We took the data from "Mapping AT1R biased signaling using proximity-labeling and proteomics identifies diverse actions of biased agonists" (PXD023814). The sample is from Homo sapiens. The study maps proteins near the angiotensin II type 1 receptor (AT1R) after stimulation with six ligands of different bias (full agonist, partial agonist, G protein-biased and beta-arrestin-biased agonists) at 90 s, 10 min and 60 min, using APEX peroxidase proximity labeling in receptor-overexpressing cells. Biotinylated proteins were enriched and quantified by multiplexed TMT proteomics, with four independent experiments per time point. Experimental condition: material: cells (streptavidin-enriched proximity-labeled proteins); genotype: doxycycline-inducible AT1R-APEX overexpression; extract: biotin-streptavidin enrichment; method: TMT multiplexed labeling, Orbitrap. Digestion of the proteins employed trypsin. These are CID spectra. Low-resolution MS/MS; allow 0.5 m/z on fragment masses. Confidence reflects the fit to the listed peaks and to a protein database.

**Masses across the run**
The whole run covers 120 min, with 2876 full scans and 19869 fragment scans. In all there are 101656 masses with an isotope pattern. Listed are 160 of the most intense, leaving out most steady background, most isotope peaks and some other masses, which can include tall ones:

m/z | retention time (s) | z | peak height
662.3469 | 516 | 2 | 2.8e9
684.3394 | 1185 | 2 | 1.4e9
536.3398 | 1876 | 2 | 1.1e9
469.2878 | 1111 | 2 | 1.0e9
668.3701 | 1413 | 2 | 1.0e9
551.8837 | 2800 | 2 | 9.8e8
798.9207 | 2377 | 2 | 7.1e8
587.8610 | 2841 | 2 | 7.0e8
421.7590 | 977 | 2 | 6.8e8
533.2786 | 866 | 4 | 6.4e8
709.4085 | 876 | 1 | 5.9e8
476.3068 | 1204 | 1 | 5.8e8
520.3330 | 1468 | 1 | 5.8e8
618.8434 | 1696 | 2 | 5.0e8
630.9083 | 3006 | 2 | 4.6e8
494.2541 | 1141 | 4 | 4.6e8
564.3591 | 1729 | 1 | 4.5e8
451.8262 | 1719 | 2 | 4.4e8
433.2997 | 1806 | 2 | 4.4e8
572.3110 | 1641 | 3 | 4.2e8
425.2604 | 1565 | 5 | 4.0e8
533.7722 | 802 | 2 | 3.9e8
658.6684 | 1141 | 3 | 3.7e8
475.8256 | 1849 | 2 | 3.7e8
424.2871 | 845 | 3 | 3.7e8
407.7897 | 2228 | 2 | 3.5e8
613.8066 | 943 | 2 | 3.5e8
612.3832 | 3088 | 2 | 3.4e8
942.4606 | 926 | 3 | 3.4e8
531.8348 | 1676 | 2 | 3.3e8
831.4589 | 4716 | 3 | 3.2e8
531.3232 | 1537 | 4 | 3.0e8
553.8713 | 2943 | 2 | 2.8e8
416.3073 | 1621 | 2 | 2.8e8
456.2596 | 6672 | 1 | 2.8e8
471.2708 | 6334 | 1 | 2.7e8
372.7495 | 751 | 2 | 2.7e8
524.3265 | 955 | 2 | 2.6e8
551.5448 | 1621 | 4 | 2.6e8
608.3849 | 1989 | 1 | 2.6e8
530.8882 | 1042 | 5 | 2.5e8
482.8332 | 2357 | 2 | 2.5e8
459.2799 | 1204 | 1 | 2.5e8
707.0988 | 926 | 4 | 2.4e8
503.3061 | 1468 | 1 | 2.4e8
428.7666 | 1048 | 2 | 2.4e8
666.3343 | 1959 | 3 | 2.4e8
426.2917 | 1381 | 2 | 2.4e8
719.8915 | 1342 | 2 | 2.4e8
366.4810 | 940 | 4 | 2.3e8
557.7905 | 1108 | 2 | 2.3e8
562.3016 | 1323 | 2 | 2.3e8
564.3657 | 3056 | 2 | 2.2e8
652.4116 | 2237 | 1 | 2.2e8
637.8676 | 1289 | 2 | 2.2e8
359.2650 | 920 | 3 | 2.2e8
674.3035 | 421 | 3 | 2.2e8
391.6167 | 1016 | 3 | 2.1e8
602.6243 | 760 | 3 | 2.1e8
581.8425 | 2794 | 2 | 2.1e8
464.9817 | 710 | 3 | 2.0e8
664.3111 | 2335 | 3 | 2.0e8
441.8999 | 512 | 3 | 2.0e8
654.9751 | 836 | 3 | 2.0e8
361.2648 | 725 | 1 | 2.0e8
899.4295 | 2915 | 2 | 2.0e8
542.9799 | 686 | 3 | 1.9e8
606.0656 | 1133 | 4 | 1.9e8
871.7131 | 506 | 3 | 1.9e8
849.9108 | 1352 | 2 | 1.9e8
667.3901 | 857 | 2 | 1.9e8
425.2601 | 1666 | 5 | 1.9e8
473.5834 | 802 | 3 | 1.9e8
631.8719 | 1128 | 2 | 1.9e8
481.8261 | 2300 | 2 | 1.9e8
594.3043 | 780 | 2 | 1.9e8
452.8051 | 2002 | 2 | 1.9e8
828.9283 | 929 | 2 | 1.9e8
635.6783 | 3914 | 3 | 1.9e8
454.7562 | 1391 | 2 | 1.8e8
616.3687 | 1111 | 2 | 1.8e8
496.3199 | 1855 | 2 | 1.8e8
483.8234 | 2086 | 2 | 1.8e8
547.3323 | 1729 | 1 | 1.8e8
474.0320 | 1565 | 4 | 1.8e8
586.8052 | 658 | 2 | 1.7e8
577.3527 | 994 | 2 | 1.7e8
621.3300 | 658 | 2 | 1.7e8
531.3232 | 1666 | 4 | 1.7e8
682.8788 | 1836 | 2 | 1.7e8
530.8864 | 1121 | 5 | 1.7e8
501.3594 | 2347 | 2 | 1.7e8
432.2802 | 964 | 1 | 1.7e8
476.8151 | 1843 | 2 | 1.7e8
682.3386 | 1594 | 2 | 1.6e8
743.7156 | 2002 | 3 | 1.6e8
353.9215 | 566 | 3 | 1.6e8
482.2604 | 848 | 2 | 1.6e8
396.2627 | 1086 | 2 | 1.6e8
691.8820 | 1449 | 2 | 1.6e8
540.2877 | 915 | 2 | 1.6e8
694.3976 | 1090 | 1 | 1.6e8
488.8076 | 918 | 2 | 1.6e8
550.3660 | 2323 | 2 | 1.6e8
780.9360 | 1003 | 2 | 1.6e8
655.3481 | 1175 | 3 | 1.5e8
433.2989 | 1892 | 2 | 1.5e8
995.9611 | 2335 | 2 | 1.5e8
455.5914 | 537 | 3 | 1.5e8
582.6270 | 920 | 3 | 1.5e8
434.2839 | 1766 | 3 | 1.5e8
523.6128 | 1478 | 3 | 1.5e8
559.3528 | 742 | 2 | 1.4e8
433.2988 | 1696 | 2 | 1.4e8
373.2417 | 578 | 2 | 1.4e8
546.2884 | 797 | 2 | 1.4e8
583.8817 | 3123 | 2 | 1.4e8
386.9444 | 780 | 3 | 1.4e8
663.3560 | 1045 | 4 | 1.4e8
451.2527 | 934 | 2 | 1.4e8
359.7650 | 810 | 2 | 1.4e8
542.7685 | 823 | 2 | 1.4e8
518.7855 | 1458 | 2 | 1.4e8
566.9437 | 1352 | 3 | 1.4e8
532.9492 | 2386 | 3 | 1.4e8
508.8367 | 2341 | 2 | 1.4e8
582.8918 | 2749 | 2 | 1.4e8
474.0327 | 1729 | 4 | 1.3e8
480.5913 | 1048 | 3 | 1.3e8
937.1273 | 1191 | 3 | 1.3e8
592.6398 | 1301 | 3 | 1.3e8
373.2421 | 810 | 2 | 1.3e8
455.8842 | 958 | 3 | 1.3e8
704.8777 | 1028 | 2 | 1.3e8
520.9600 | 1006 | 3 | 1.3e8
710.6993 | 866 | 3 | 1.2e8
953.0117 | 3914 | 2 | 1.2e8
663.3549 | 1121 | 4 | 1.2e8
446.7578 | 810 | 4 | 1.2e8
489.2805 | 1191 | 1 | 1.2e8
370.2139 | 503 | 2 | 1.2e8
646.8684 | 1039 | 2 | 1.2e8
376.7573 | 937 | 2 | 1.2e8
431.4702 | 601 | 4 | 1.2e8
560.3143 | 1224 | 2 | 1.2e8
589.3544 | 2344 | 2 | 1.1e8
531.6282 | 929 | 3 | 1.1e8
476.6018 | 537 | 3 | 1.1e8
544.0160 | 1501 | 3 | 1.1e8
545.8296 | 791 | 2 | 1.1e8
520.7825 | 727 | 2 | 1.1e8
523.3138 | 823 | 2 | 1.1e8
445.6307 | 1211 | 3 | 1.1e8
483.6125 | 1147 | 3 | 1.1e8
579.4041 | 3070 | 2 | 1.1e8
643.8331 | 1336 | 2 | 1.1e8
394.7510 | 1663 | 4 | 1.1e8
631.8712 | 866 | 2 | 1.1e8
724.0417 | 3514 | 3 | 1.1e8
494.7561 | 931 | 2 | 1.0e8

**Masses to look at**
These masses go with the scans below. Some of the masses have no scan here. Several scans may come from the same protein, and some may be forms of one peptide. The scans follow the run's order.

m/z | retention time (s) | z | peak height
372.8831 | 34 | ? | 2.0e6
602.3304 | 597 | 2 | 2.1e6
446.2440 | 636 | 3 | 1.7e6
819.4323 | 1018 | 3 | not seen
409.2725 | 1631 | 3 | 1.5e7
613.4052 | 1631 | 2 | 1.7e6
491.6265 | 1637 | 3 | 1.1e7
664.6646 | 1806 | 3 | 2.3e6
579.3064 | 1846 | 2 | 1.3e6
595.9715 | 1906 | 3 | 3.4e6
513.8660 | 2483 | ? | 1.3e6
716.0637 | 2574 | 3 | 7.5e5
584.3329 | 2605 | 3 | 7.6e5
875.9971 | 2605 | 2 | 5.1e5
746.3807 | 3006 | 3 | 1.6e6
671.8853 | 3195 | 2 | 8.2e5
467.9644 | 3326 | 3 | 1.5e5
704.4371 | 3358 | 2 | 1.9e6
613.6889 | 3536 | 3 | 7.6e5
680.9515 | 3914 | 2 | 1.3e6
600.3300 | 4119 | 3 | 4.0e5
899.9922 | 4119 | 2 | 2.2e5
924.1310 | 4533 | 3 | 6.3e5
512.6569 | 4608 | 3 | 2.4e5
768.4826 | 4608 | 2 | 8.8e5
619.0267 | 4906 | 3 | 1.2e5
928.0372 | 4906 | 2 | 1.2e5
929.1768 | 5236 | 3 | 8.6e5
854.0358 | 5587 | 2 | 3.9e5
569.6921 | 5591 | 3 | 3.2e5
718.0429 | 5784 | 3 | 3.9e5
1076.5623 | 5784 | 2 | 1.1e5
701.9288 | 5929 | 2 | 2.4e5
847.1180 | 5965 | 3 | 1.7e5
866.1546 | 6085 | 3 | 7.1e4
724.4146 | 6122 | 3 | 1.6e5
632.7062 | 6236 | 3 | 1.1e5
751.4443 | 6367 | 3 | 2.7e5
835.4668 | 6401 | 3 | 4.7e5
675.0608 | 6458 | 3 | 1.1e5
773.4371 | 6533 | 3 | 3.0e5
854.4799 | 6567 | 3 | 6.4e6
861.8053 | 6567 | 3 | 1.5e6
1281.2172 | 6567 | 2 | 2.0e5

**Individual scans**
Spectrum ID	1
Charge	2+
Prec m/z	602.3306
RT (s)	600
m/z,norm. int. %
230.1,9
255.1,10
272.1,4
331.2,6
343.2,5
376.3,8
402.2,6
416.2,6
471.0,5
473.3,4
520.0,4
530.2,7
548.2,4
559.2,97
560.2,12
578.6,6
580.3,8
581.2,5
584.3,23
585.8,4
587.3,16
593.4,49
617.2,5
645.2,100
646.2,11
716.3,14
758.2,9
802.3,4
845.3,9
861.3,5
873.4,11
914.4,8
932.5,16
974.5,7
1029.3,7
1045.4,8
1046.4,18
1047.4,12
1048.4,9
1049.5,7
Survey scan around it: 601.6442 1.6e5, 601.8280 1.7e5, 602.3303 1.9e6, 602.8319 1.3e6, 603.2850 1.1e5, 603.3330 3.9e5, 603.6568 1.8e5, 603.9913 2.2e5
Candidate: (tmt)-TAQDLSSPR
Chance of being right: 99%
Protein: Probable ATP-dependent RNA helicase DDX20 (DDX20, Q9UHI6)
Interpreted peaks:
y2-NH3: 255.1
y2: 272.1
b1: 331.2
b2: 402.2
b3: 530.2
y5: 559.2
y5 13C: 560.2
prec-H2O 2+: 593.4
a4: 617.2
b4: 645.2
b4 13C: 646.2
b5: 758.2
y7: 802.3
b6: 845.3
y8: 873.4
b7-H2O: 914.4
b7: 932.5
b8: 1029.3

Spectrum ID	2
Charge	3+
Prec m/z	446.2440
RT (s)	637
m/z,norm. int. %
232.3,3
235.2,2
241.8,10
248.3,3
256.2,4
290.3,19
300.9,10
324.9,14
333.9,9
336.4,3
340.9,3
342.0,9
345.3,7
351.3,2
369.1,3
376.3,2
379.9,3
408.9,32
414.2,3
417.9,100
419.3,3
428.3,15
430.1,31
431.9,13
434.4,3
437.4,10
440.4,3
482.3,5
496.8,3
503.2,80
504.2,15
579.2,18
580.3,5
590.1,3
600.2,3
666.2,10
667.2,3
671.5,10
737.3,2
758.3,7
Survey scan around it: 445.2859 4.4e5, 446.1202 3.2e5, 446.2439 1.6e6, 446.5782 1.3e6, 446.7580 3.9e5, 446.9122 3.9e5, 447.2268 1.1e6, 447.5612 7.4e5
Candidate: (tmt)-ASDPASPHIGR
Chance of being right: 99%
Protein: Supervillin (SVIL, O95425)
Interpreted peaks:
y4 2+: 241.8
y5 2+: 290.3
b4 2+ or b1: 300.9
y6 2+: 333.9
y3: 345.3
y7 2+: 369.1
y8-H2O 2+: 408.9
y8 2+: 417.9
b7 2+: 428.3
y4: 482.3
b8 2+: 496.8
b3: 503.2
b3 13C: 504.2
y5: 579.2
y5 13C: 580.3
b4: 600.2
y6: 666.2
y6 13C: 667.2
b5: 671.5
y7: 737.3
b6: 758.3

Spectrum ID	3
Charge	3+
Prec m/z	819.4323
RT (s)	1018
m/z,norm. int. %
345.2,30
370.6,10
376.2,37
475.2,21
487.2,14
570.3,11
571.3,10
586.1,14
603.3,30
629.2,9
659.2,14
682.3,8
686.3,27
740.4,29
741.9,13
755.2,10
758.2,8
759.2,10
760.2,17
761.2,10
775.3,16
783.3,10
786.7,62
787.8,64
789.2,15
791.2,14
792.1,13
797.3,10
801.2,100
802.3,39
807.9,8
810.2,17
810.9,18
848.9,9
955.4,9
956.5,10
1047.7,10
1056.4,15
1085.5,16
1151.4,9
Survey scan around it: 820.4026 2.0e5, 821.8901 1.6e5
Candidate: (tmt)-N(deam)SVQTPVENSTNSQHQVK(tmt)
Chance of being right: 95%
Protein: Probable ATP-dependent RNA helicase DDX20 (DDX20, Q9UHI6)
Interpreted peaks:
b1: 345.2
y4 2+: 370.6
y1: 376.2
y2: 475.2
y3: 603.3
y9 2+: 629.2
b4: 659.2
y10 2+: 686.3
y4: 740.4
y11-H2O 2+: 741.9
b5: 760.2
b5 13C: 761.2
y13 2+: 848.9
b7: 956.5
y17 2+: 1056.4
b8: 1085.5

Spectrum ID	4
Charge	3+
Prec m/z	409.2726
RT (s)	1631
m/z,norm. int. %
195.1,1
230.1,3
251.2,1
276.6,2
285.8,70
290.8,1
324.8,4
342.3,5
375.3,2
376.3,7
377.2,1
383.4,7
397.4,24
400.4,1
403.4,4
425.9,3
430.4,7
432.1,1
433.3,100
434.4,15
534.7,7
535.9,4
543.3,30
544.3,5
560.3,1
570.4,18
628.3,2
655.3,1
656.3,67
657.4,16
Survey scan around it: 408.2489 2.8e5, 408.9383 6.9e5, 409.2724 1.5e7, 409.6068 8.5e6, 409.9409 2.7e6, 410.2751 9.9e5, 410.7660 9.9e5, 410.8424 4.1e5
Candidate: (tmt)-SILLHGK(tmt)
Chance of being right: 99%
Protein: Sodium/potassium-transporting ATPase subunit alpha-1 (ATP1A1, P05023)
Interpreted peaks:
y3 2+: 285.8
y4 2+: 342.3
y1: 376.3
y1 13C: 377.2
b5 2+: 397.4
prec-H2O 3+: 403.4
b6 2+: 425.9
b2: 430.4
y2: 433.3
y2 13C: 434.4
b3: 543.3
b3 13C: 544.3
y3: 570.4
b4: 656.3
b4 13C: 657.4

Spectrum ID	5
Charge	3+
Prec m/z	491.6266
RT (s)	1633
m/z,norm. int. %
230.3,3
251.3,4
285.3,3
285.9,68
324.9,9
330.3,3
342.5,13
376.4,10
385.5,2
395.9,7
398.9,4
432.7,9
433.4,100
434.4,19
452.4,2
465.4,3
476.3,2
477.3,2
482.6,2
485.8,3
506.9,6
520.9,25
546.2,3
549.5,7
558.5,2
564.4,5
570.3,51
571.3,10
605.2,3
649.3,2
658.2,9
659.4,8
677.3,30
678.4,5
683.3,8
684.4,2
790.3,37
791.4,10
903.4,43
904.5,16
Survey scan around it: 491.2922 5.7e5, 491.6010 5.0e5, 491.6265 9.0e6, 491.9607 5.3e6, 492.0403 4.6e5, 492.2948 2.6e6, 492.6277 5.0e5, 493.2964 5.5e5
Relative to scan 4, the neutral mass is about 247.06 Da heavier. The peaks in common include scan 4's y1, y2, y3, y3 2+ and y4 2+. Moved by the same mass, divided by the ion's charge: that scan's b2 to 677.3 (b4 here), b3 to 790.3 (b5 here), b4 to 903.4 (b6 here), b5 2+ to 520.9 (b7 2+ here), b6 2+ to 549.5 (b8 2+ here).
Candidate: (tmt)-C(cam)SSILLHGK(tmt)
Chance of being right: 99%
Protein: Sodium/potassium-transporting ATPase subunit alpha-1 (ATP1A1, P05023)
Interpreted peaks:
y3 2+: 285.9
y4 2+: 342.5
y1: 376.4
b5 2+: 395.9
y5 2+: 398.9
y2: 433.4
y2 13C: 434.4
b6 2+: 452.4
prec-H2O 3+: 485.8
b7 2+: 520.9
b3-H2O: 546.2
b8 2+: 549.5
y3: 570.3
y3 13C: 571.3
b4: 677.3
b4 13C: 678.4
y4: 683.3
y4 13C: 684.4
b5: 790.3
b5 13C: 791.4
b6: 903.4
b6 13C: 904.5

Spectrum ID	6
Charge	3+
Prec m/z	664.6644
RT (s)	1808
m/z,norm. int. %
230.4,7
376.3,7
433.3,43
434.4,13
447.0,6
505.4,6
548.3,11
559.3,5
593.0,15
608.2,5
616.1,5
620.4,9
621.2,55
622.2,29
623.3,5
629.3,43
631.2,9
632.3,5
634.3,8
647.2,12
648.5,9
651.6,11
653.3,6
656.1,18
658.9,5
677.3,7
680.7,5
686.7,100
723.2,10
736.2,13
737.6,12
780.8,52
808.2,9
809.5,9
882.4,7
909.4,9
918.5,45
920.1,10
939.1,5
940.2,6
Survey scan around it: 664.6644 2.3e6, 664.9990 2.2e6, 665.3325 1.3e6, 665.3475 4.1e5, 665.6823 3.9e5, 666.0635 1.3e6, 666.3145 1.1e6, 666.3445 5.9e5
Candidate: (tmt)-YLDDRYEMEDGK(tmt)
Chance of being right: 99%
Protein: Adenylate cyclase type 9 (ADCY9, O60503)
Interpreted peaks:
y1: 376.3
y2: 433.3
y2 13C: 434.4
y3: 548.3
b7 2+: 593.0
b3: 621.2
b3 13C: 622.2
y8 2+: 629.3
y4: 677.3
y9 2+: 686.7
b9 2+: 723.2
b4: 736.2
b10 2+: 780.8
y5: 808.2

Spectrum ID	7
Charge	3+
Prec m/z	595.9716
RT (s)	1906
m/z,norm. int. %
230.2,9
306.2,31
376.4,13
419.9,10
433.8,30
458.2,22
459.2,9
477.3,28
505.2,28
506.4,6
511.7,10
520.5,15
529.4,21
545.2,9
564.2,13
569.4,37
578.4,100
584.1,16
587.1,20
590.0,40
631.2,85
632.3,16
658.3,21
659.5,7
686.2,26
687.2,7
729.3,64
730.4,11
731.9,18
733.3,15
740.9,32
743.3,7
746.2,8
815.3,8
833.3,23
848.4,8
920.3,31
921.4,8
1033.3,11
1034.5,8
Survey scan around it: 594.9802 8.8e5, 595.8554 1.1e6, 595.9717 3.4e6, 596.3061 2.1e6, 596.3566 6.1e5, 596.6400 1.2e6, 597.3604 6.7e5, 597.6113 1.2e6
Candidate: (tmt)-DSLLAHSSDPVEMR
Chance of being right: 99%
Protein: Receptor-type tyrosine-protein phosphatase F (PTPRF, P10586)
Interpreted peaks:
y2: 306.2
b6 2+: 433.8
b7 2+: 477.3
b8-H2O 2+: 511.7
y9 2+: 529.4
b3: 545.2
b9-H2O 2+: 569.4
b9 2+: 578.4
prec-H2O 3+: 590.0
y5: 631.2
y5 13C: 632.3
b4: 658.3
b4 13C: 659.5
b5: 729.3
b5 13C: 730.4
b12-H2O 2+: 731.9
b12 2+: 740.9
y6: 746.2
y7: 833.3
b6-H2O: 848.4
y8: 920.3
y8 13C: 921.4

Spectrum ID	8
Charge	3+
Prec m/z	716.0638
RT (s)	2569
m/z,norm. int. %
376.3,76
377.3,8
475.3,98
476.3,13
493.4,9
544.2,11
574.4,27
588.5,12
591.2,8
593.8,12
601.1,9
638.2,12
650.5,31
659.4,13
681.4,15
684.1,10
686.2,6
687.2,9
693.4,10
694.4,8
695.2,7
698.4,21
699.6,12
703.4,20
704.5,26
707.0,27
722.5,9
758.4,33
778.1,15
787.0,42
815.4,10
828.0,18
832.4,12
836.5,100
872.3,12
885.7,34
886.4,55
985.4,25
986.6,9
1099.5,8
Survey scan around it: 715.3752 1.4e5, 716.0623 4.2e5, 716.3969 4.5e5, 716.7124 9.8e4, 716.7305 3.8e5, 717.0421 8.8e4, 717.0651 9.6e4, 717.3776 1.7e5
Candidate: (tmt)-SNIDVNINSQEEVVK(tmt)
Chance of being right: 99%
Protein: Band 4.1-like protein 5 (EPB41L5, Q9HCM4)
Interpreted peaks:
y1: 376.3
y1 13C: 377.3
y2: 475.3
y2 13C: 476.3
b7 2+: 493.4
b3: 544.2
y3: 574.4
b9 2+: 593.8
y9 2+: 638.2
b4: 659.4
y4: 703.4
b11 2+: 722.5
b5: 758.4
b12 2+: 787.0
y5-NH3: 815.4
y5: 832.4
b13 2+: 836.5
b6: 872.3
b14 2+: 886.4
b7: 985.4
b7 13C: 986.6
b8: 1099.5

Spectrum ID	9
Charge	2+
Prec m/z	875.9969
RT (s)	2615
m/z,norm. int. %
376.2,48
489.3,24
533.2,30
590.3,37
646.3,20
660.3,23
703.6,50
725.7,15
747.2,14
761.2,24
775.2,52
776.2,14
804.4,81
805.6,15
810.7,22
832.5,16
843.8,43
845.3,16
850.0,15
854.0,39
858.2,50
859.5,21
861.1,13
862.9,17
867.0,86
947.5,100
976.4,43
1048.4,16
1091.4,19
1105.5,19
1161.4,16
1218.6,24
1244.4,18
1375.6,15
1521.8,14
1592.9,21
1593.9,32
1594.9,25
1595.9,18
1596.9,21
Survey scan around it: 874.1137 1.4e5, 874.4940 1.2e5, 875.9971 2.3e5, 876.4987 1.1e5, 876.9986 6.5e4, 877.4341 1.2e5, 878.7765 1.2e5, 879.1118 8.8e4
Candidate: (tmt)-SSELEGDTITLK(tmt)
Chance of being right: 99%
Protein: Serine/threonine-protein kinase MARK2 (MARK2, Q7KZI7)
Interpreted peaks:
y1 or a2: 376.2
y2: 489.3
b3: 533.2
y3: 590.3
b4: 646.3
y4: 703.6
a5: 747.2
b5: 775.2
b5 13C: 776.2
y5: 804.4
b6: 832.5
prec-H2O 2+: 867.0
b7: 947.5
y7: 976.4
b8: 1048.4
y8: 1105.5
b9: 1161.4
y9: 1218.6
b10-H2O: 1244.4
b11: 1375.6

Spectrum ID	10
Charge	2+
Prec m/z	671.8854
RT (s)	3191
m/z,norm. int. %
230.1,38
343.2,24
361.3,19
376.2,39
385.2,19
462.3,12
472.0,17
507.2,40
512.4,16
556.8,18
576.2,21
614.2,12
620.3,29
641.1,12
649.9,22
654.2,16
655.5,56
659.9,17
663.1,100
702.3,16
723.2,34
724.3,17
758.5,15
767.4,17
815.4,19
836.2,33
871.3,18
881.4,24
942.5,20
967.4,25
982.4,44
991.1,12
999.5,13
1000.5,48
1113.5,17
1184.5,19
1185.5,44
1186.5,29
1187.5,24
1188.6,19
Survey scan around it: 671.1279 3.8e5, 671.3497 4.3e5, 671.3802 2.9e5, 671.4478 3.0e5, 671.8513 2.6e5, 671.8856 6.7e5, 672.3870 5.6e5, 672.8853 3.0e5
Candidate: (tmt)-MTNFIMK(tmt)
Chance of being right: 99%
Protein: Terminal uridylyltransferase 4 (TUT4, Q5TAX3) (or a close relative)
Interpreted peaks:
b1: 361.3
y1: 376.2
b2: 462.3
y2: 507.2
b3: 576.2
y3: 620.3
prec-H2O 2+: 663.1
b4: 723.2
b4 13C: 724.3
y4: 767.4
y5: 881.4
b6: 967.4
y6: 982.4

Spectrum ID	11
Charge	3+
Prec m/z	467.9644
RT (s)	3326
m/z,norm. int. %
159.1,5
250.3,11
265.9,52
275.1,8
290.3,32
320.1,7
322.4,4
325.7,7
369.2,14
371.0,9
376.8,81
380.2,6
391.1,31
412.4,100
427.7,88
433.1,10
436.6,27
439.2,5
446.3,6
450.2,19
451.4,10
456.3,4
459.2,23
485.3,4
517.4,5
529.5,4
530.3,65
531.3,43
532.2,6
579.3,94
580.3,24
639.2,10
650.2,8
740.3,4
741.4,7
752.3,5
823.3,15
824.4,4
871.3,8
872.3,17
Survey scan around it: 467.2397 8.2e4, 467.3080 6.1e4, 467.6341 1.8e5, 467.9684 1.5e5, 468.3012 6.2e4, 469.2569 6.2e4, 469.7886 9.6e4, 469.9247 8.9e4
Candidate: (tmt)-LPQALAPLPPR
Chance of being right: 99%
Protein: Vacuolar protein sorting-associated protein 37B (VPS37B, Q9H9H4)
Interpreted peaks:
y5 2+: 290.3
y6 2+: 325.7
y3: 369.2
b5 2+: 376.8
b6 2+: 412.4
b8 2+: 517.4
y10 2+: 530.3
y5: 579.3
y5 13C: 580.3
b4: 639.2
y6: 650.2
b5: 752.3
b6: 823.3
b6 13C: 824.4

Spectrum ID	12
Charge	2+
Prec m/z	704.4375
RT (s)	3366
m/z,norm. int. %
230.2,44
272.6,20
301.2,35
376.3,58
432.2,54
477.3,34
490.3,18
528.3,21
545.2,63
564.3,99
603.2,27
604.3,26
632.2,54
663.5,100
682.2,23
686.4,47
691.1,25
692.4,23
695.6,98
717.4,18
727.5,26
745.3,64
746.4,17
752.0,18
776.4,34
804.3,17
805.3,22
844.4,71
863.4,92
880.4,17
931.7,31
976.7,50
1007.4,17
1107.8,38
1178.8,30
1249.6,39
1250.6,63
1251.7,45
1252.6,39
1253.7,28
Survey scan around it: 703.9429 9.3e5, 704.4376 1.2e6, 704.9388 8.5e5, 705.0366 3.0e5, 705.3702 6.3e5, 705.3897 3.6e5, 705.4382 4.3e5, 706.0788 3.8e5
Candidate: (tmt)-AMLSLVSTK(tmt)
Chance of being right: 99%
Protein: Receptor-type tyrosine-protein phosphatase gamma (PTPRG, P23470)
Interpreted peaks:
b1: 301.2
y1: 376.3
b2: 432.2
y2: 477.3
b3-NH3: 528.3
b3: 545.2
y3: 564.3
b4: 632.2
y4: 663.5
prec-H2O 2+: 695.6
a5: 717.4
b5-H2O: 727.5
b5: 745.3
b5 13C: 746.4
y5: 776.4
b6: 844.4
y6: 863.4
b7: 931.7
y7: 976.7
y8: 1107.8

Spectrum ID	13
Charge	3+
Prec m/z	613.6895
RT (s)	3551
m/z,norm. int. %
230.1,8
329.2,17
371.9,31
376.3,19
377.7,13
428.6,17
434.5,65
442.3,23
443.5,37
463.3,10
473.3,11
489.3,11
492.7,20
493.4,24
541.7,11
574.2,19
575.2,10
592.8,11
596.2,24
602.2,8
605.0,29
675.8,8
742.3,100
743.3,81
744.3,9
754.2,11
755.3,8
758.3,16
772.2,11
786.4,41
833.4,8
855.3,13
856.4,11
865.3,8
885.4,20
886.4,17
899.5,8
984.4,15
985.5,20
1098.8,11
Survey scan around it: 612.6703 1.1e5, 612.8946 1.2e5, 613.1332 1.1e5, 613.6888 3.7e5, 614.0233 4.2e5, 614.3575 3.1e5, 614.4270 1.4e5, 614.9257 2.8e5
Candidate: (tmt)-NVMPTLVIPAHYVR
Chance of being right: 99%
Protein: Protein FAM171A2 (FAM171A2, A8MVW0)
Interpreted peaks:
y6 2+: 371.9
y7 2+: 428.6
b7 2+: 492.7
y4 or b3: 574.2
y6: 742.3
b5: 772.2
b13 2+: 833.4
y7: 855.3
b6: 885.4
b7: 984.4

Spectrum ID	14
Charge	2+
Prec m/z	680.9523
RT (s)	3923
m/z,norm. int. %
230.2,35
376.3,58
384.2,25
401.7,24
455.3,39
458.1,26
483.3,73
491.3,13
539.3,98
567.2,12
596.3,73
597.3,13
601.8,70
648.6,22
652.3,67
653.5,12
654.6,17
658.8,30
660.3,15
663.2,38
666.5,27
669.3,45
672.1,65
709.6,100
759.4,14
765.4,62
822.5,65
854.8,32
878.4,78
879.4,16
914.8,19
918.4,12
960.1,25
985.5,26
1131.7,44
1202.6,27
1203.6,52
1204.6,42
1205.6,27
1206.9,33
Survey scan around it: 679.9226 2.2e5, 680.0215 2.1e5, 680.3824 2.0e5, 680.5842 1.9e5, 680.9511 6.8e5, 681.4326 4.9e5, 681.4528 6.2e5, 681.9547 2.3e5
Candidate: (tmt)-PGVLLIYK(tmt)
Chance of being right: 99%
Protein: Oxysterol-binding protein-related protein 8 (OSBPL8, Q9BZF1) (or a close relative)
Interpreted peaks:
y1: 376.3
b2: 384.2
a3: 455.3
b3: 483.3
y2: 539.3
b4: 596.3
b4 13C: 597.3
y3: 652.3
prec-H2O 2+: 672.1
y4: 765.4
b6: 822.5
y5: 878.4
y5 13C: 879.4
b7: 985.5

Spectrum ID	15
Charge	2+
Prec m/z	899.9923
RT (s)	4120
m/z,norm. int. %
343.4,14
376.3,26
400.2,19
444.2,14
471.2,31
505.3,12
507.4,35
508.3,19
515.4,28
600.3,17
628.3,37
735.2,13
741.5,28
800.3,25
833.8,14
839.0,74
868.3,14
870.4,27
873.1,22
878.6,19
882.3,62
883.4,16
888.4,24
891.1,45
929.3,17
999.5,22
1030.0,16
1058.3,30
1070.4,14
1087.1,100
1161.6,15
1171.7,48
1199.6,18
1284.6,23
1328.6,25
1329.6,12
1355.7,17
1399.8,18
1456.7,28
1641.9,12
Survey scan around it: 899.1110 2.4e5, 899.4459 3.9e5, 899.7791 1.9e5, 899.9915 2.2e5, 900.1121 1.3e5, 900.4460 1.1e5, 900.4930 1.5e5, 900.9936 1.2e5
Candidate: (tmt)-LTAIIEEAEEAPGAR
Chance of being right: 99%
Protein: Epiplakin (EPPK1, P58107)
Interpreted peaks:
b1: 343.4
y4: 400.2
b2: 444.2
y5: 471.2
b3: 515.4
y6: 600.3
b4: 628.3
b5: 741.5
y8: 800.3
b6: 870.4
prec-H2O 2+: 891.1
y9: 929.3
b7: 999.5
y10: 1058.3
y11: 1171.7
b9: 1199.6
y12: 1284.6
b10: 1328.6
b10 13C: 1329.6
y13: 1355.7
b11: 1399.8
y14: 1456.7

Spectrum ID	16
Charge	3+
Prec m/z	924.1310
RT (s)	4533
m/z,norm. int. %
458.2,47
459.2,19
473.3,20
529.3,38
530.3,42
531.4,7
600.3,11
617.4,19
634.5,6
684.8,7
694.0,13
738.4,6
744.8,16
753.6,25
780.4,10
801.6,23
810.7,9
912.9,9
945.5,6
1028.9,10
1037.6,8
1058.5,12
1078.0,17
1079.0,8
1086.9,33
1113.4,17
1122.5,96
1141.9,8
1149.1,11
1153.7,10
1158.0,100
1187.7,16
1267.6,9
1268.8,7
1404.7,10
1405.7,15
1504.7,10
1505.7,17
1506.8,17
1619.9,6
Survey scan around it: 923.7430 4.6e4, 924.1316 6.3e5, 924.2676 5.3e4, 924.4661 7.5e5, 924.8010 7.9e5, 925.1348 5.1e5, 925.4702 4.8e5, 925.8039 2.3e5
Candidate: (tmt)-TGLC(cam)SPEDNSLTPLLDEVAAPEGR
Chance of being right: 60%
Other candidates: something unlisted 40%
Protein: Protein FAM171A2 (FAM171A2, A8MVW0), if the peptide is right
Interpreted peaks:
y4: 458.2
y4 13C: 459.2
a3: 473.3
y5: 529.3
y6: 600.3
y13 2+: 684.8
b13 2+: 801.6
b12: 1504.7

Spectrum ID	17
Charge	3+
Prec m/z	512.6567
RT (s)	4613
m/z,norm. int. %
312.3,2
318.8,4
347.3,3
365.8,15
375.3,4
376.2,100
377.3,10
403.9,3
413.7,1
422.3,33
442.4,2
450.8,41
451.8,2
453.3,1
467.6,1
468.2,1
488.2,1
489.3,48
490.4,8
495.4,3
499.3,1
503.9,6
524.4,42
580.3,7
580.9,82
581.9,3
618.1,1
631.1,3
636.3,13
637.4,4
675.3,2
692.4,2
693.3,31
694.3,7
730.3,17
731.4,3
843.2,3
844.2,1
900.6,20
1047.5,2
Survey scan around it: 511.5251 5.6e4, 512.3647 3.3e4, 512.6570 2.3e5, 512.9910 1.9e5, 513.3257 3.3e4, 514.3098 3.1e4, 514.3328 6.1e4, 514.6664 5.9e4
Candidate: (tmt)-STVNVLGFLK(tmt)
Chance of being right: 99%
Protein: Receptor-type tyrosine-protein phosphatase gamma (PTPRG, P23470)
Interpreted peaks:
y3 2+: 318.8
y4 2+: 347.3
b5 2+: 365.8
y1: 376.2
y1 13C: 377.3
y5 2+: 403.9
b6 2+: 422.3
b7 2+: 450.8
y2: 489.3
y2 13C: 490.4
b8 2+: 524.4
b9 2+: 580.9
b4: 631.1
y3: 636.3
y3 13C: 637.4
y4-H2O: 675.3
y4: 693.3
y4 13C: 694.3
b5: 730.3
b5 13C: 731.4
b7: 900.6
b8: 1047.5

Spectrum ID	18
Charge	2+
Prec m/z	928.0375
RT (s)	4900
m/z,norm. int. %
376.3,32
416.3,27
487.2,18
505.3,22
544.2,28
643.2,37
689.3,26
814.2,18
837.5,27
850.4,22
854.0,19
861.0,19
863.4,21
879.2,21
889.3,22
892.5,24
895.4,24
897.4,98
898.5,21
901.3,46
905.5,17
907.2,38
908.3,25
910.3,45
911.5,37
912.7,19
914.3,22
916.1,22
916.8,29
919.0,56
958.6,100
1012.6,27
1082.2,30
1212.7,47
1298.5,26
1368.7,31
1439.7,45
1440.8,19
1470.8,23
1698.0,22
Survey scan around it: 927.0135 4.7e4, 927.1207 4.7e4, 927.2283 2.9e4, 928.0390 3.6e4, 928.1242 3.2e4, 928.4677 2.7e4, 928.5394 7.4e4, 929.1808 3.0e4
Candidate: (tmt)-WAGVSLDQSALLPLR
Chance of being right: 99%
Protein: Adenylate cyclase type 9 (ADCY9, O60503)
Interpreted peaks:
y7-H2O 2+: 376.3
b1: 416.3
b2: 487.2
b3: 544.2
b4: 643.2
y8: 897.4
y8 13C: 898.5
prec-H2O 2+: 919.0
b7: 958.6
y9: 1012.6
y11: 1212.7
y13: 1368.7
y14: 1439.7
y14 13C: 1440.8
b12: 1470.8

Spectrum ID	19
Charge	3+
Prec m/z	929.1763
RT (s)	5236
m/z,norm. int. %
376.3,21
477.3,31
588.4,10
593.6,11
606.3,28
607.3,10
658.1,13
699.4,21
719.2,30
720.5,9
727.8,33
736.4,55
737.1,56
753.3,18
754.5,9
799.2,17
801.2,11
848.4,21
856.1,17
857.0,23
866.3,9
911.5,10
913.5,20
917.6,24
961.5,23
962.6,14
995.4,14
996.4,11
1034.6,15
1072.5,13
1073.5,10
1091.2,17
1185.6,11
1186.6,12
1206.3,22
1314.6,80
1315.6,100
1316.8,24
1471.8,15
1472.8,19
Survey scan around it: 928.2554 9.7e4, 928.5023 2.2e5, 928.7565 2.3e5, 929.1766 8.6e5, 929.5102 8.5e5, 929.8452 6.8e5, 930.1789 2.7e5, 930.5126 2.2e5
Candidate: not identified

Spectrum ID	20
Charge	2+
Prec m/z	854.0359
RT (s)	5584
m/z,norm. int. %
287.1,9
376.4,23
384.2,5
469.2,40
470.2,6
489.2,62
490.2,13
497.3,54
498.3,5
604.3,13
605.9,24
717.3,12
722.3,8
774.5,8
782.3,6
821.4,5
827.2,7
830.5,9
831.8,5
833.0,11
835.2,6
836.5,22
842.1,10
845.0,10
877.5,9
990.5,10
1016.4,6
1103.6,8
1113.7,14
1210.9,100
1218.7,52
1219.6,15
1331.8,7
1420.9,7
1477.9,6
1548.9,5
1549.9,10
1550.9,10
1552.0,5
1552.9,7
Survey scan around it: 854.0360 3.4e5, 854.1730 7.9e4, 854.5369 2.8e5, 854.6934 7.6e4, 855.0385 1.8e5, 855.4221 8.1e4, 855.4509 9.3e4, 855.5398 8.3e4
Candidate: (tmt)-GPIPPWLLDIK(tmt)
Chance of being right: 99%
Protein: Centrosomal protein of 89 kDa (CEP89, Q96ST8)
Interpreted peaks:
b1: 287.1
y1: 376.4
b2: 384.2
a3: 469.2
y2: 489.2
y2 13C: 490.2
b3: 497.3
b3 13C: 498.3
y3: 604.3
y8 2+: 605.9
y4: 717.3
y5: 830.5
prec-H2O 2+: 845.0
b6: 877.5
b7: 990.5
b8: 1103.6
y7: 1113.7
b9: 1218.7
b9 13C: 1219.6
b10: 1331.8
y10: 1420.9

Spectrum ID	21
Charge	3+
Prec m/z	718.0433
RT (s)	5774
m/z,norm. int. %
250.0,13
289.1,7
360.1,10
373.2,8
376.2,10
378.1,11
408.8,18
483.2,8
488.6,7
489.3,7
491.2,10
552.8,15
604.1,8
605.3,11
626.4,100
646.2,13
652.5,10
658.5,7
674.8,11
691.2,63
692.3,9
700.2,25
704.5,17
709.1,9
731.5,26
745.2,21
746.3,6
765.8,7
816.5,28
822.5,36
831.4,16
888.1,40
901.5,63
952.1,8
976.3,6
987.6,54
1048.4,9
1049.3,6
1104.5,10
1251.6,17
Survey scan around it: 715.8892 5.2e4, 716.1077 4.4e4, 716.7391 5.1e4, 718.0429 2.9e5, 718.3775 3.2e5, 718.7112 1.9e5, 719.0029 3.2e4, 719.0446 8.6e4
Candidate: (tmt)-GPVYVAC(cam)QFPISLLQAC(cam)
Chance of being right: 99%
Protein: Sodium/potassium-transporting ATPase subunit beta-3 (ATP1B3, P54709)
Interpreted peaks:
y2: 250.0
y3-H2O: 360.1
b5 2+: 373.2
y3: 378.1
b6 2+: 408.8
b3: 483.2
b7 2+: 488.6
y4: 491.2
b8 2+: 552.8
y5: 604.1
b9 2+: 626.4
b4: 646.2
b10 2+: 674.8
y6: 691.2
y6 13C: 692.3
b11 2+: 731.5
b12-H2O 2+: 765.8
b6: 816.5
b13-H2O 2+: 822.5
b13 2+: 831.4
b14 2+: 888.1
y8: 901.5
b15 2+: 952.1
b16 2+: 987.6
y9: 1048.4
y9 13C: 1049.3
b8: 1104.5
b9: 1251.6

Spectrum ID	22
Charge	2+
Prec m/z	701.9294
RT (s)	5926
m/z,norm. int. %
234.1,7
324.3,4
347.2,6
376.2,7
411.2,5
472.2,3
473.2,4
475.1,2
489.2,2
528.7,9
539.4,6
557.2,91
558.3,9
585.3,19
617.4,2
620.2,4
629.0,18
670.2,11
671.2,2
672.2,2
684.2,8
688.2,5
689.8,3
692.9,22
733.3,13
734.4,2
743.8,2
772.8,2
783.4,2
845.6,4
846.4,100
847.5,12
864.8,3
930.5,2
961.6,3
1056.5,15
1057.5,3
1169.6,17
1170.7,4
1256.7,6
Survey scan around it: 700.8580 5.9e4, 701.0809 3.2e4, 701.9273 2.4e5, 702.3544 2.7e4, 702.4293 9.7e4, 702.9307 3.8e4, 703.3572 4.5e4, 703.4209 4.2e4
Candidate: (tmt)-TAAFLLPILSQ
Chance of being right: 99%
Protein: ATP-dependent RNA helicase DDX3X (DDX3X, O00571) (or a close relative)
Interpreted peaks:
y2: 234.1
y3: 347.2
b3: 473.2
y5: 557.2
y5 13C: 558.3
b4: 620.2
y6: 670.2
y6 13C: 671.2
prec-H2O 2+: 692.9
b5: 733.3
b5 13C: 734.4
y7: 783.4
b6: 846.4
b6 13C: 847.5
y8: 930.5
b8: 1056.5
b8 13C: 1057.5
b9: 1169.6
b9 13C: 1170.7
b10: 1256.7

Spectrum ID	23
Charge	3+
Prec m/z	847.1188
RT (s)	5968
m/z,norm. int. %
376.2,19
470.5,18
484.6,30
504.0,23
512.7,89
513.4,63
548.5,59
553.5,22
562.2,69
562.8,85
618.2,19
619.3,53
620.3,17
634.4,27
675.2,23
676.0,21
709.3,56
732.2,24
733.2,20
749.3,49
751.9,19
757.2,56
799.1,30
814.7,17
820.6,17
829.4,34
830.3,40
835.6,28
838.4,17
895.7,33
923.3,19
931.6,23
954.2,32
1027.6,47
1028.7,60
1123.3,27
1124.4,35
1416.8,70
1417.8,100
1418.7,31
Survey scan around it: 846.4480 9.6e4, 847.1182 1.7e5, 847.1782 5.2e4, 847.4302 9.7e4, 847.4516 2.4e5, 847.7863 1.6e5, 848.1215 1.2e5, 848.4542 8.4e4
Candidate: (tmt)-MAWPDHGVPEYPTPILAFLR
Chance of being right: 99%
Protein: Receptor-type tyrosine-protein phosphatase F (PTPRF, P10586)
Interpreted peaks:
b6 2+: 484.6
b7 2+: 512.7
b8 2+: 562.2
b3: 618.2
y5: 619.3
y5 13C: 620.3
b10 2+: 675.2
y12 2+: 709.3
b11 2+: 757.2
y7: 829.4
b5: 830.3
y9: 1027.6
b8: 1123.3
y12: 1416.8

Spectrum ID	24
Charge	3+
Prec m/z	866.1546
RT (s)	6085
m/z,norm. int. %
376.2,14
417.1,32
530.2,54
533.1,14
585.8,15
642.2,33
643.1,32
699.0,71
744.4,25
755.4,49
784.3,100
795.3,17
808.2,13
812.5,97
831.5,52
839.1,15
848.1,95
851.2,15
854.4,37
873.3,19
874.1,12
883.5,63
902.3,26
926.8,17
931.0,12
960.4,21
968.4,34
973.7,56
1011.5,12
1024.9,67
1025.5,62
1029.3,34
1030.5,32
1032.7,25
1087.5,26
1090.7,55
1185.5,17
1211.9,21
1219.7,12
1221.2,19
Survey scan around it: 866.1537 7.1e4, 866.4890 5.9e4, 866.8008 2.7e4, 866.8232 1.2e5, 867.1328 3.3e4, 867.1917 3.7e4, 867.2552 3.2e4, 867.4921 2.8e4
Candidate: (tmt)-NAQMAQSPILLLGGAASTLLQNR
Chance of being right: 99%
Protein: 2-hydroxyacyl-CoA lyase 2 (ILVBL, A1L0T0)
Interpreted peaks:
y3: 417.1
y4: 530.2
b9 2+: 585.8
b11 2+: 699.0
y6: 744.4
b12 2+: 755.4
b13 2+: 784.3
b14 2+: 812.5
y7: 831.5
b15-H2O 2+: 839.1
b15 2+: 848.1
b6: 873.3
b6 13C: 874.1
b16 2+: 883.5
b17 2+ or y18 2+: 926.8
b7: 960.4
b18-H2O 2+: 968.4
y10: 1030.5
y11: 1087.5
b20 2+: 1090.7
b22 2+: 1211.9

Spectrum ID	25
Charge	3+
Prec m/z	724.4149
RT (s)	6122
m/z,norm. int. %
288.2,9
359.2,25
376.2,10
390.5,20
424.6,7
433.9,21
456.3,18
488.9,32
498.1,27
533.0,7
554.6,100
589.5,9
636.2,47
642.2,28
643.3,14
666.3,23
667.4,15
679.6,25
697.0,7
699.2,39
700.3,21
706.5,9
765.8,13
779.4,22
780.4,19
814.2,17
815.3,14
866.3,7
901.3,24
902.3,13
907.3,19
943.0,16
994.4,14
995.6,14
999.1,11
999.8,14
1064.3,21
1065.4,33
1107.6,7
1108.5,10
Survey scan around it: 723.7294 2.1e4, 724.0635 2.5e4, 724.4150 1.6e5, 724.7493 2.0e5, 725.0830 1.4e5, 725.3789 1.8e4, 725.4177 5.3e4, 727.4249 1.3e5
Candidate: (tmt)-LLPILSQIYSDGPGEALR
Chance of being right: 99%
Protein: ATP-dependent RNA helicase DDX3X (DDX3X, O00571)
Interpreted peaks:
y3: 359.2
b2: 456.3
y10 2+: 533.0
y11 2+: 589.5
b9 2+: 636.2
y6: 642.2
y6 13C: 643.3
b4: 666.3
b10 2+: 679.6
y13 2+: 697.0
y7: 699.2
y7 13C: 700.3
b12 2+: 765.8
b5: 779.4
y8: 814.2
b6: 866.3
y9: 901.3
y9 13C: 902.3
b15 2+: 907.3
b7: 994.4
b17 2+: 999.1
y10: 1064.3
b8: 1107.6

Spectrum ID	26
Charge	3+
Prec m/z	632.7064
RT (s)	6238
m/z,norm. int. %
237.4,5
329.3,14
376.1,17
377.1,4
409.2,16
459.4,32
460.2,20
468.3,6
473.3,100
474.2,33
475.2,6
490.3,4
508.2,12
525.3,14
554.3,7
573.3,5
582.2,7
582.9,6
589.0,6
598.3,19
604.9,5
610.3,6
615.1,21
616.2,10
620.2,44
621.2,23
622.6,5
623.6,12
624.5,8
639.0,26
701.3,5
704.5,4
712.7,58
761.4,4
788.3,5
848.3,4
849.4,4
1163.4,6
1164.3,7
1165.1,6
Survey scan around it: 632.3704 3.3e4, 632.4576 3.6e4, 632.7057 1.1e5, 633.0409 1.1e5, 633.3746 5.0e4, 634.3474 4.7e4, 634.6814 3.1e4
Candidate: (tmt)-VPQFSFLDIFPK(tmt)
Chance of being right: 99%
Protein: E3 ubiquitin-protein ligase RNF213 (RNF213, Q63HN8)
Interpreted peaks:
y2 2+: 237.4
b1: 329.3
y1: 376.1
y1 13C: 377.1
b2-NH3: 409.2
b6-H2O 2+: 459.4
b6 2+: 468.3
y2: 473.3
y2 13C: 474.2
b7 2+: 525.3
b3: 554.3
b8-H2O 2+: 573.3
b8 2+: 582.2
y8 2+: 598.3
y3: 620.2
y3 13C: 621.2
b9 2+: 639.0
b4: 701.3
b10 2+: 712.7
b5: 788.3
y5: 848.3
b8: 1163.4

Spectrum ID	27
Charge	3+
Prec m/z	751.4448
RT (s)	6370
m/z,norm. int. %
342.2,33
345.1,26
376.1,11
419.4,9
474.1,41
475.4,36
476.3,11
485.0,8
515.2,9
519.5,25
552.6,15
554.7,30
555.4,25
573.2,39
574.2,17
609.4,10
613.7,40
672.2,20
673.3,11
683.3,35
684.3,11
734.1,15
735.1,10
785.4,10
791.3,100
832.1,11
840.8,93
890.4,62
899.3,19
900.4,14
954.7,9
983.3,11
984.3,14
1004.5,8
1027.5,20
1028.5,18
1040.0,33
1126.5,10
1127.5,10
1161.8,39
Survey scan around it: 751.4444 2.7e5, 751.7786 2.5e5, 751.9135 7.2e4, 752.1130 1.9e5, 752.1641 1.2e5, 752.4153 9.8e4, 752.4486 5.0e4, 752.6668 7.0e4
Candidate: (tmt)-ALTPAATLSAVQNLVVEGLR
Chance of being right: 99%
Protein: AMSH-like protease (STAMBPL1, Q96FJ0)
Interpreted peaks:
b5 2+: 342.2
y3: 345.1
y4: 474.1
b3: 515.2
b10-H2O 2+ or y10-H2O 2+: 554.7
y5: 573.2
y5 13C: 574.2
b11 2+: 613.7
y6: 672.2
y6 13C: 673.3
b5: 683.3
b5 13C: 684.3
y7: 785.4
b14 2+: 791.3
b15 2+: 840.8
b16 2+: 890.4
y8: 899.3
y8 13C: 900.4
b17 2+: 954.7
b18 2+: 983.3
y9 or a9: 1027.5
b19 2+: 1040.0
y10 or b10: 1126.5

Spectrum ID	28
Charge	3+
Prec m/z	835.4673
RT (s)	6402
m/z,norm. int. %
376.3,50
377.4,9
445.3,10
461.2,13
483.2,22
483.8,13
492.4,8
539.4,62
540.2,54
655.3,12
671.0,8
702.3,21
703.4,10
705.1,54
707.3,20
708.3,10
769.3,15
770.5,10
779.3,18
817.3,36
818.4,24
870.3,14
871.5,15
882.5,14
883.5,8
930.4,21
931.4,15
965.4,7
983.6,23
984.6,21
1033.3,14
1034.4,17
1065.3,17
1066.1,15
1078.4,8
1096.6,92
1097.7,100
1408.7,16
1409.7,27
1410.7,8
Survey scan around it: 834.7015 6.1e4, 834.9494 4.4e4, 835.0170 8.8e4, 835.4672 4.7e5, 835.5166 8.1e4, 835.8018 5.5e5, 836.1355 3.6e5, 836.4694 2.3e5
Candidate: (tmt)-TNPLNITLPFSFIDYYK(tmt)
Chance of being right: 99%
Protein: Heat shock 70 kDa protein 12A (HSPA12A, O43301)
Interpreted peaks:
y1: 376.3
y1 13C: 377.4
b2: 445.3
b7 2+: 492.4
y2: 539.4
b4: 655.3
b10 2+: 671.0
y3: 702.3
y3 13C: 703.4
y9 2+: 705.1
b5: 769.3
y4: 817.3
y4 13C: 818.4
b6: 882.5
b6 13C: 883.5
y5: 930.4
y5 13C: 931.4
b7-H2O: 965.4
b7 or b15 2+: 983.6
b16 2+: 1065.3
b8: 1096.6
y9: 1408.7
b11-H2O: 1409.7

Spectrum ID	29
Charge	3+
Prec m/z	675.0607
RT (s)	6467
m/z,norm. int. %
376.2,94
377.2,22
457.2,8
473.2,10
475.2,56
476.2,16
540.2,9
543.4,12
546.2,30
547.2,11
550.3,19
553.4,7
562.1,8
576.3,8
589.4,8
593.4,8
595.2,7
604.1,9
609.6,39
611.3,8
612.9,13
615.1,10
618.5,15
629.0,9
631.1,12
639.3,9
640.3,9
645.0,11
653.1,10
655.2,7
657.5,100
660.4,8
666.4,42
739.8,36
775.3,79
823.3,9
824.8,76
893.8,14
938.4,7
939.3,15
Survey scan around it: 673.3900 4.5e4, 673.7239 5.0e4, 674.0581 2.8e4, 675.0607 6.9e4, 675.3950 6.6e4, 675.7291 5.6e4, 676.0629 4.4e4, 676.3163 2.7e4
Candidate: (tmt)-FLFWDPSLLEAVK(tmt)
Chance of being right: 99%
Protein: Phospholipid-transporting ATPase ID (ATP8B2, P98198)
Interpreted peaks:
y1: 376.2
y2-H2O: 457.2
y2: 475.2
y2 13C: 476.2
y8 2+: 543.4
y3: 546.2
y3 13C: 547.2
b7 2+: 562.1
b8-H2O 2+ or a3: 609.6
b8 2+: 618.5
b10 2+: 739.8
b11 2+: 775.3
b4: 823.3
b12 2+: 824.8
b5: 938.4

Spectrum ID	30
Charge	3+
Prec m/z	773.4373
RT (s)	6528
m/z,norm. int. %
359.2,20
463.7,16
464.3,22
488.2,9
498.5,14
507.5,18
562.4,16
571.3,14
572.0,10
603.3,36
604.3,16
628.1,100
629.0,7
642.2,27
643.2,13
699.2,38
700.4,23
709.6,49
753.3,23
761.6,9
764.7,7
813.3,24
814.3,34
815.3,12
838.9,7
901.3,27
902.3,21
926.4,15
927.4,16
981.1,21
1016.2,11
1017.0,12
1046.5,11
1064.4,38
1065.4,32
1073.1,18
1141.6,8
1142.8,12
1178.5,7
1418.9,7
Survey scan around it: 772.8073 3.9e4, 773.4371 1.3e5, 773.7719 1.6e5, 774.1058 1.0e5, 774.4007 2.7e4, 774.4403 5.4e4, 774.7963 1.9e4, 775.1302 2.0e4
Compared with scan 25, this peptide measures about 147.07 Da heavier. Shared peaks include that scan's y3, y6, y7, y8, y9 and y10. Shifted by that mass, divided by the ion's charge: that scan's b2 to 603.3 (b3 here), b4 to 813.3 (b5 here), b5 to 926.4 (b6 here), b7 to 1141.6 (b8 here), b9 2+ to 709.6 (b10 2+ here).
Candidate: (tmt)-FLLPILSQIYSDGPGEALR
Chance of being right: 99%
Protein: ATP-dependent RNA helicase DDX3X (DDX3X, O00571)
Interpreted peaks:
y3: 359.2
b6 2+: 463.7
y4: 488.2
b7 2+: 507.5
b8 2+: 571.3
b3: 603.3
b3 13C: 604.3
b9 2+: 628.1
y6: 642.2
y6 13C: 643.2
y7: 699.2
b10 2+: 709.6
y14 2+ or b11 2+: 753.3
b5: 813.3
y8: 814.3
y8 13C: 815.3
b13 2+: 838.9
y9: 901.3
b6: 926.4
b17 2+: 1016.2
y10: 1064.4
y10 13C: 1065.4
b8: 1141.6

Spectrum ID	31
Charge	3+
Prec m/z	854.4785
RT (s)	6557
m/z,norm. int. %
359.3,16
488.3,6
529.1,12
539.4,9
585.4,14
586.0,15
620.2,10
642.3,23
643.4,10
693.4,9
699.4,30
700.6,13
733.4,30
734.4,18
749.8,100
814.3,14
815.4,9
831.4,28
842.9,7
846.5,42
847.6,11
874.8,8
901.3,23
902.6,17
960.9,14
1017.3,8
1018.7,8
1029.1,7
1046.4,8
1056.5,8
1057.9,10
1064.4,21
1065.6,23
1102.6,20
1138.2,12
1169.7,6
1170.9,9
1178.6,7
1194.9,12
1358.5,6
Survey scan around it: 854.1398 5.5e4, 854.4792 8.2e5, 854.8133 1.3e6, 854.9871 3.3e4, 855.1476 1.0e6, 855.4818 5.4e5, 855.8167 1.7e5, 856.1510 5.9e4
Against scan 30, this peptide measures about 243.12 Da heavier. Shared peaks include that scan's y3, y4, y6, y7, y8, y9 and y10. Moved by the same mass, divided by the ion's charge: scan 30's b3 to 846.5 (b6 here), b5 to 1056.5 (b8 here), b6 to 1169.7 (b9 here), b6 2+ to 585.4 (b9 2+ here), b8 2+ to 693.4 (b11 2+ here).
Candidate: (tmt)-TAAFLLPILSQIYSDGPGEALR
Chance of being right: 99%
Protein: ATP-dependent RNA helicase DDX3X (DDX3X, O00571)
Interpreted peaks:
y3: 359.3
y4: 488.3
b9 2+: 585.4
b4: 620.2
y6: 642.3
y6 13C: 643.4
b11 2+: 693.4
y7: 699.4
y7 13C: 700.6
b5: 733.4
b5 13C: 734.4
b12 2+: 749.8
y8: 814.3
y8 13C: 815.4
b13 2+: 831.4
b6: 846.5
b6 13C: 847.6
b14 2+: 874.8
y9: 901.3
b16 2+: 960.9
y10-H2O: 1046.4
b8: 1056.5
y10: 1064.4
b19 2+: 1102.6
b9: 1169.7

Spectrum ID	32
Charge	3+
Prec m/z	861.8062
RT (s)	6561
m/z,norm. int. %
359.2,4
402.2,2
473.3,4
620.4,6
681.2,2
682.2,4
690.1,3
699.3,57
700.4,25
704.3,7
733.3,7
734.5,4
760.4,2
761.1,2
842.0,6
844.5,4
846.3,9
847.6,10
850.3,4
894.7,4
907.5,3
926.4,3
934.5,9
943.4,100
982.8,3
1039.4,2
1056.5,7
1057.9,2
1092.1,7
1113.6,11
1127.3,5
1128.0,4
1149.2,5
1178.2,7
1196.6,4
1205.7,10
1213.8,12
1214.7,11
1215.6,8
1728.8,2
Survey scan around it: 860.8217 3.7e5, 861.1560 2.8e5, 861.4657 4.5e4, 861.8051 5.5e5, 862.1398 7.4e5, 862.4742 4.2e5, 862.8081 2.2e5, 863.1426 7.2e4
Candidate: (tmt)-TAAFLLPILSQIYSDGPGEALR with a sodium ion in place of a proton (+21.982 Da); the site is not settled
Chance of being right: 40%
Other candidates: something unlisted 60%
Protein: ATP-dependent RNA helicase DDX3X (DDX3X, O00571), if the peptide is right
Interpreted peaks:
y3: 359.2
b2: 402.2
b3: 473.3
b4: 620.4
y7-H2O: 681.2
y7-NH3: 682.2
y7: 699.3
y7 13C: 700.4
b5: 733.3
b6: 846.3
b15-H2O 2+ or b15-NH3 2+: 934.5
b7 or b15 2+: 943.4
b19 2+: 1113.6
y21 2+: 1127.3

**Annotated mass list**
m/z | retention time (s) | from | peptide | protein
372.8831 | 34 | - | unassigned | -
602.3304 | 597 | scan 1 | (tmt)-TAQDLSSPR | DDX20
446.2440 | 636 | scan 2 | (tmt)-ASDPASPHIGR | SVIL
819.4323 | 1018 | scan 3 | (tmt)-N(deam)SVQTPVENSTNSQHQVK(tmt) | DDX20
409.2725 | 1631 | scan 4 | (tmt)-SILLHGK(tmt) | ATP1A1
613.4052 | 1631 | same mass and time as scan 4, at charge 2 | (tmt)-SILLHGK(tmt) | ATP1A1
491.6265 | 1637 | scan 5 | (tmt)-C(cam)SSILLHGK(tmt) | ATP1A1
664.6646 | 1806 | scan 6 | (tmt)-YLDDRYEMEDGK(tmt) | ADCY9
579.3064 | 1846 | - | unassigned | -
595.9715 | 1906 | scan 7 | (tmt)-DSLLAHSSDPVEMR | PTPRF
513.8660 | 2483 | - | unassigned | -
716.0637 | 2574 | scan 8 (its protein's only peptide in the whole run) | (tmt)-SNIDVNINSQEEVVK(tmt) | EPB41L5 (rests on one peptide)
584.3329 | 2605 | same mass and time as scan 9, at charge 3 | (tmt)-SSELEGDTITLK(tmt) | MARK2
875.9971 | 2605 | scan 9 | (tmt)-SSELEGDTITLK(tmt) | MARK2
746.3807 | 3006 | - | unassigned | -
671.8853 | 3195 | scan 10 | (tmt)-MTNFIMK(tmt) | TUT4 (or a close relative)
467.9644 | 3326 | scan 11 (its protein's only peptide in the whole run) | (tmt)-LPQALAPLPPR | VPS37B (rests on one peptide)
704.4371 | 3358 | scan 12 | (tmt)-AMLSLVSTK(tmt) | PTPRG
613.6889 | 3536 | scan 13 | (tmt)-NVMPTLVIPAHYVR | FAM171A2
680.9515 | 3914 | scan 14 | (tmt)-PGVLLIYK(tmt) | OSBPL8 (or a close relative)
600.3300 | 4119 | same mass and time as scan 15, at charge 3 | (tmt)-LTAIIEEAEEAPGAR | EPPK1
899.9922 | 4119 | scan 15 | (tmt)-LTAIIEEAEEAPGAR | EPPK1
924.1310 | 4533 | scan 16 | (tmt)-TGLC(cam)SPEDNSLTPLLDEVAAPEGR (uncertain) | FAM171A2, if the peptide is right
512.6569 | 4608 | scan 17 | (tmt)-STVNVLGFLK(tmt) | PTPRG
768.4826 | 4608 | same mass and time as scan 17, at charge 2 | (tmt)-STVNVLGFLK(tmt) | PTPRG
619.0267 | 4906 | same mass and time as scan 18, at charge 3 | (tmt)-WAGVSLDQSALLPLR | ADCY9
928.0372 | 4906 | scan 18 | (tmt)-WAGVSLDQSALLPLR | ADCY9
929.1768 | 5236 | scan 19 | unassigned | -
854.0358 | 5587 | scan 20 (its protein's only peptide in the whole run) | (tmt)-GPIPPWLLDIK(tmt) | CEP89 (rests on one peptide)
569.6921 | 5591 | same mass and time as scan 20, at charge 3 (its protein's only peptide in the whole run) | (tmt)-GPIPPWLLDIK(tmt) | CEP89 (rests on one peptide)
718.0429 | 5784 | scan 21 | (tmt)-GPVYVAC(cam)QFPISLLQAC(cam) | ATP1B3
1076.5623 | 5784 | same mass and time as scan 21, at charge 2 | (tmt)-GPVYVAC(cam)QFPISLLQAC(cam) | ATP1B3
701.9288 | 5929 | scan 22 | (tmt)-TAAFLLPILSQ | DDX3X (or a close relative)
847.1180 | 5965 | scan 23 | (tmt)-MAWPDHGVPEYPTPILAFLR | PTPRF
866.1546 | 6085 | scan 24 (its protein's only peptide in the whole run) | (tmt)-NAQMAQSPILLLGGAASTLLQNR | ILVBL (rests on one peptide)
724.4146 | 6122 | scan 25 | (tmt)-LLPILSQIYSDGPGEALR | DDX3X
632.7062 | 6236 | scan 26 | (tmt)-VPQFSFLDIFPK(tmt) | RNF213
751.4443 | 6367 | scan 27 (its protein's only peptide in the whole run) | (tmt)-ALTPAATLSAVQNLVVEGLR | STAMBPL1 (rests on one peptide)
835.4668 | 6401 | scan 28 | (tmt)-TNPLNITLPFSFIDYYK(tmt) | HSPA12A
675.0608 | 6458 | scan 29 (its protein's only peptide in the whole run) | (tmt)-FLFWDPSLLEAVK(tmt) | ATP8B2 (rests on one peptide)
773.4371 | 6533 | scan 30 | (tmt)-FLLPILSQIYSDGPGEALR | DDX3X
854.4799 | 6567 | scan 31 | (tmt)-TAAFLLPILSQIYSDGPGEALR | DDX3X
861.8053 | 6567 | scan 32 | (tmt)-TAAFLLPILSQIYSDGPGEALR, carrying a sodium ion in place of a proton (+21.982 Da) at an undetermined site (only a guess) | DDX3X, if the peptide is right
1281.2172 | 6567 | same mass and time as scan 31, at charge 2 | (tmt)-TAAFLLPILSQIYSDGPGEALR | DDX3X

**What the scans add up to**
- Scans 1 and 3: 2 peptides of Probable ATP-dependent RNA helicase DDX20 (DDX20, Q9UHI6). These scans cover residues 42-50 and 548-565 of its 824 residues.
- Scans 4 and 5: 2 peptides of Sodium/potassium-transporting ATPase subunit alpha-1 (ATP1A1, P05023). These scans cover residues 518-526 of its 1023 residues.
- Scans 6 and 18: 2 peptides of Adenylate cyclase type 9 (ADCY9, O60503). These scans cover residues 538-549 and 702-716 of its 1353 residues.
- Scans 7 and 23: 2 peptides of Receptor-type tyrosine-protein phosphatase F (PTPRF, P10586). These scans cover residues 1304-1317 and 1512-1531 of its 1907 residues.
- Scans 12 and 17: 2 peptides of Receptor-type tyrosine-protein phosphatase gamma (PTPRG, P23470). These scans cover residues 1084-1093 and 1406-1414 of its 1445 residues.
- Scans 22, 25, 30 and 31: 4 peptides of ATP-dependent RNA helicase DDX3X (DDX3X, O00571). These scans cover residues 231-252 of its 662 residues. 1 of the peptides could also come from a close relative. Scan 32 may belong here too.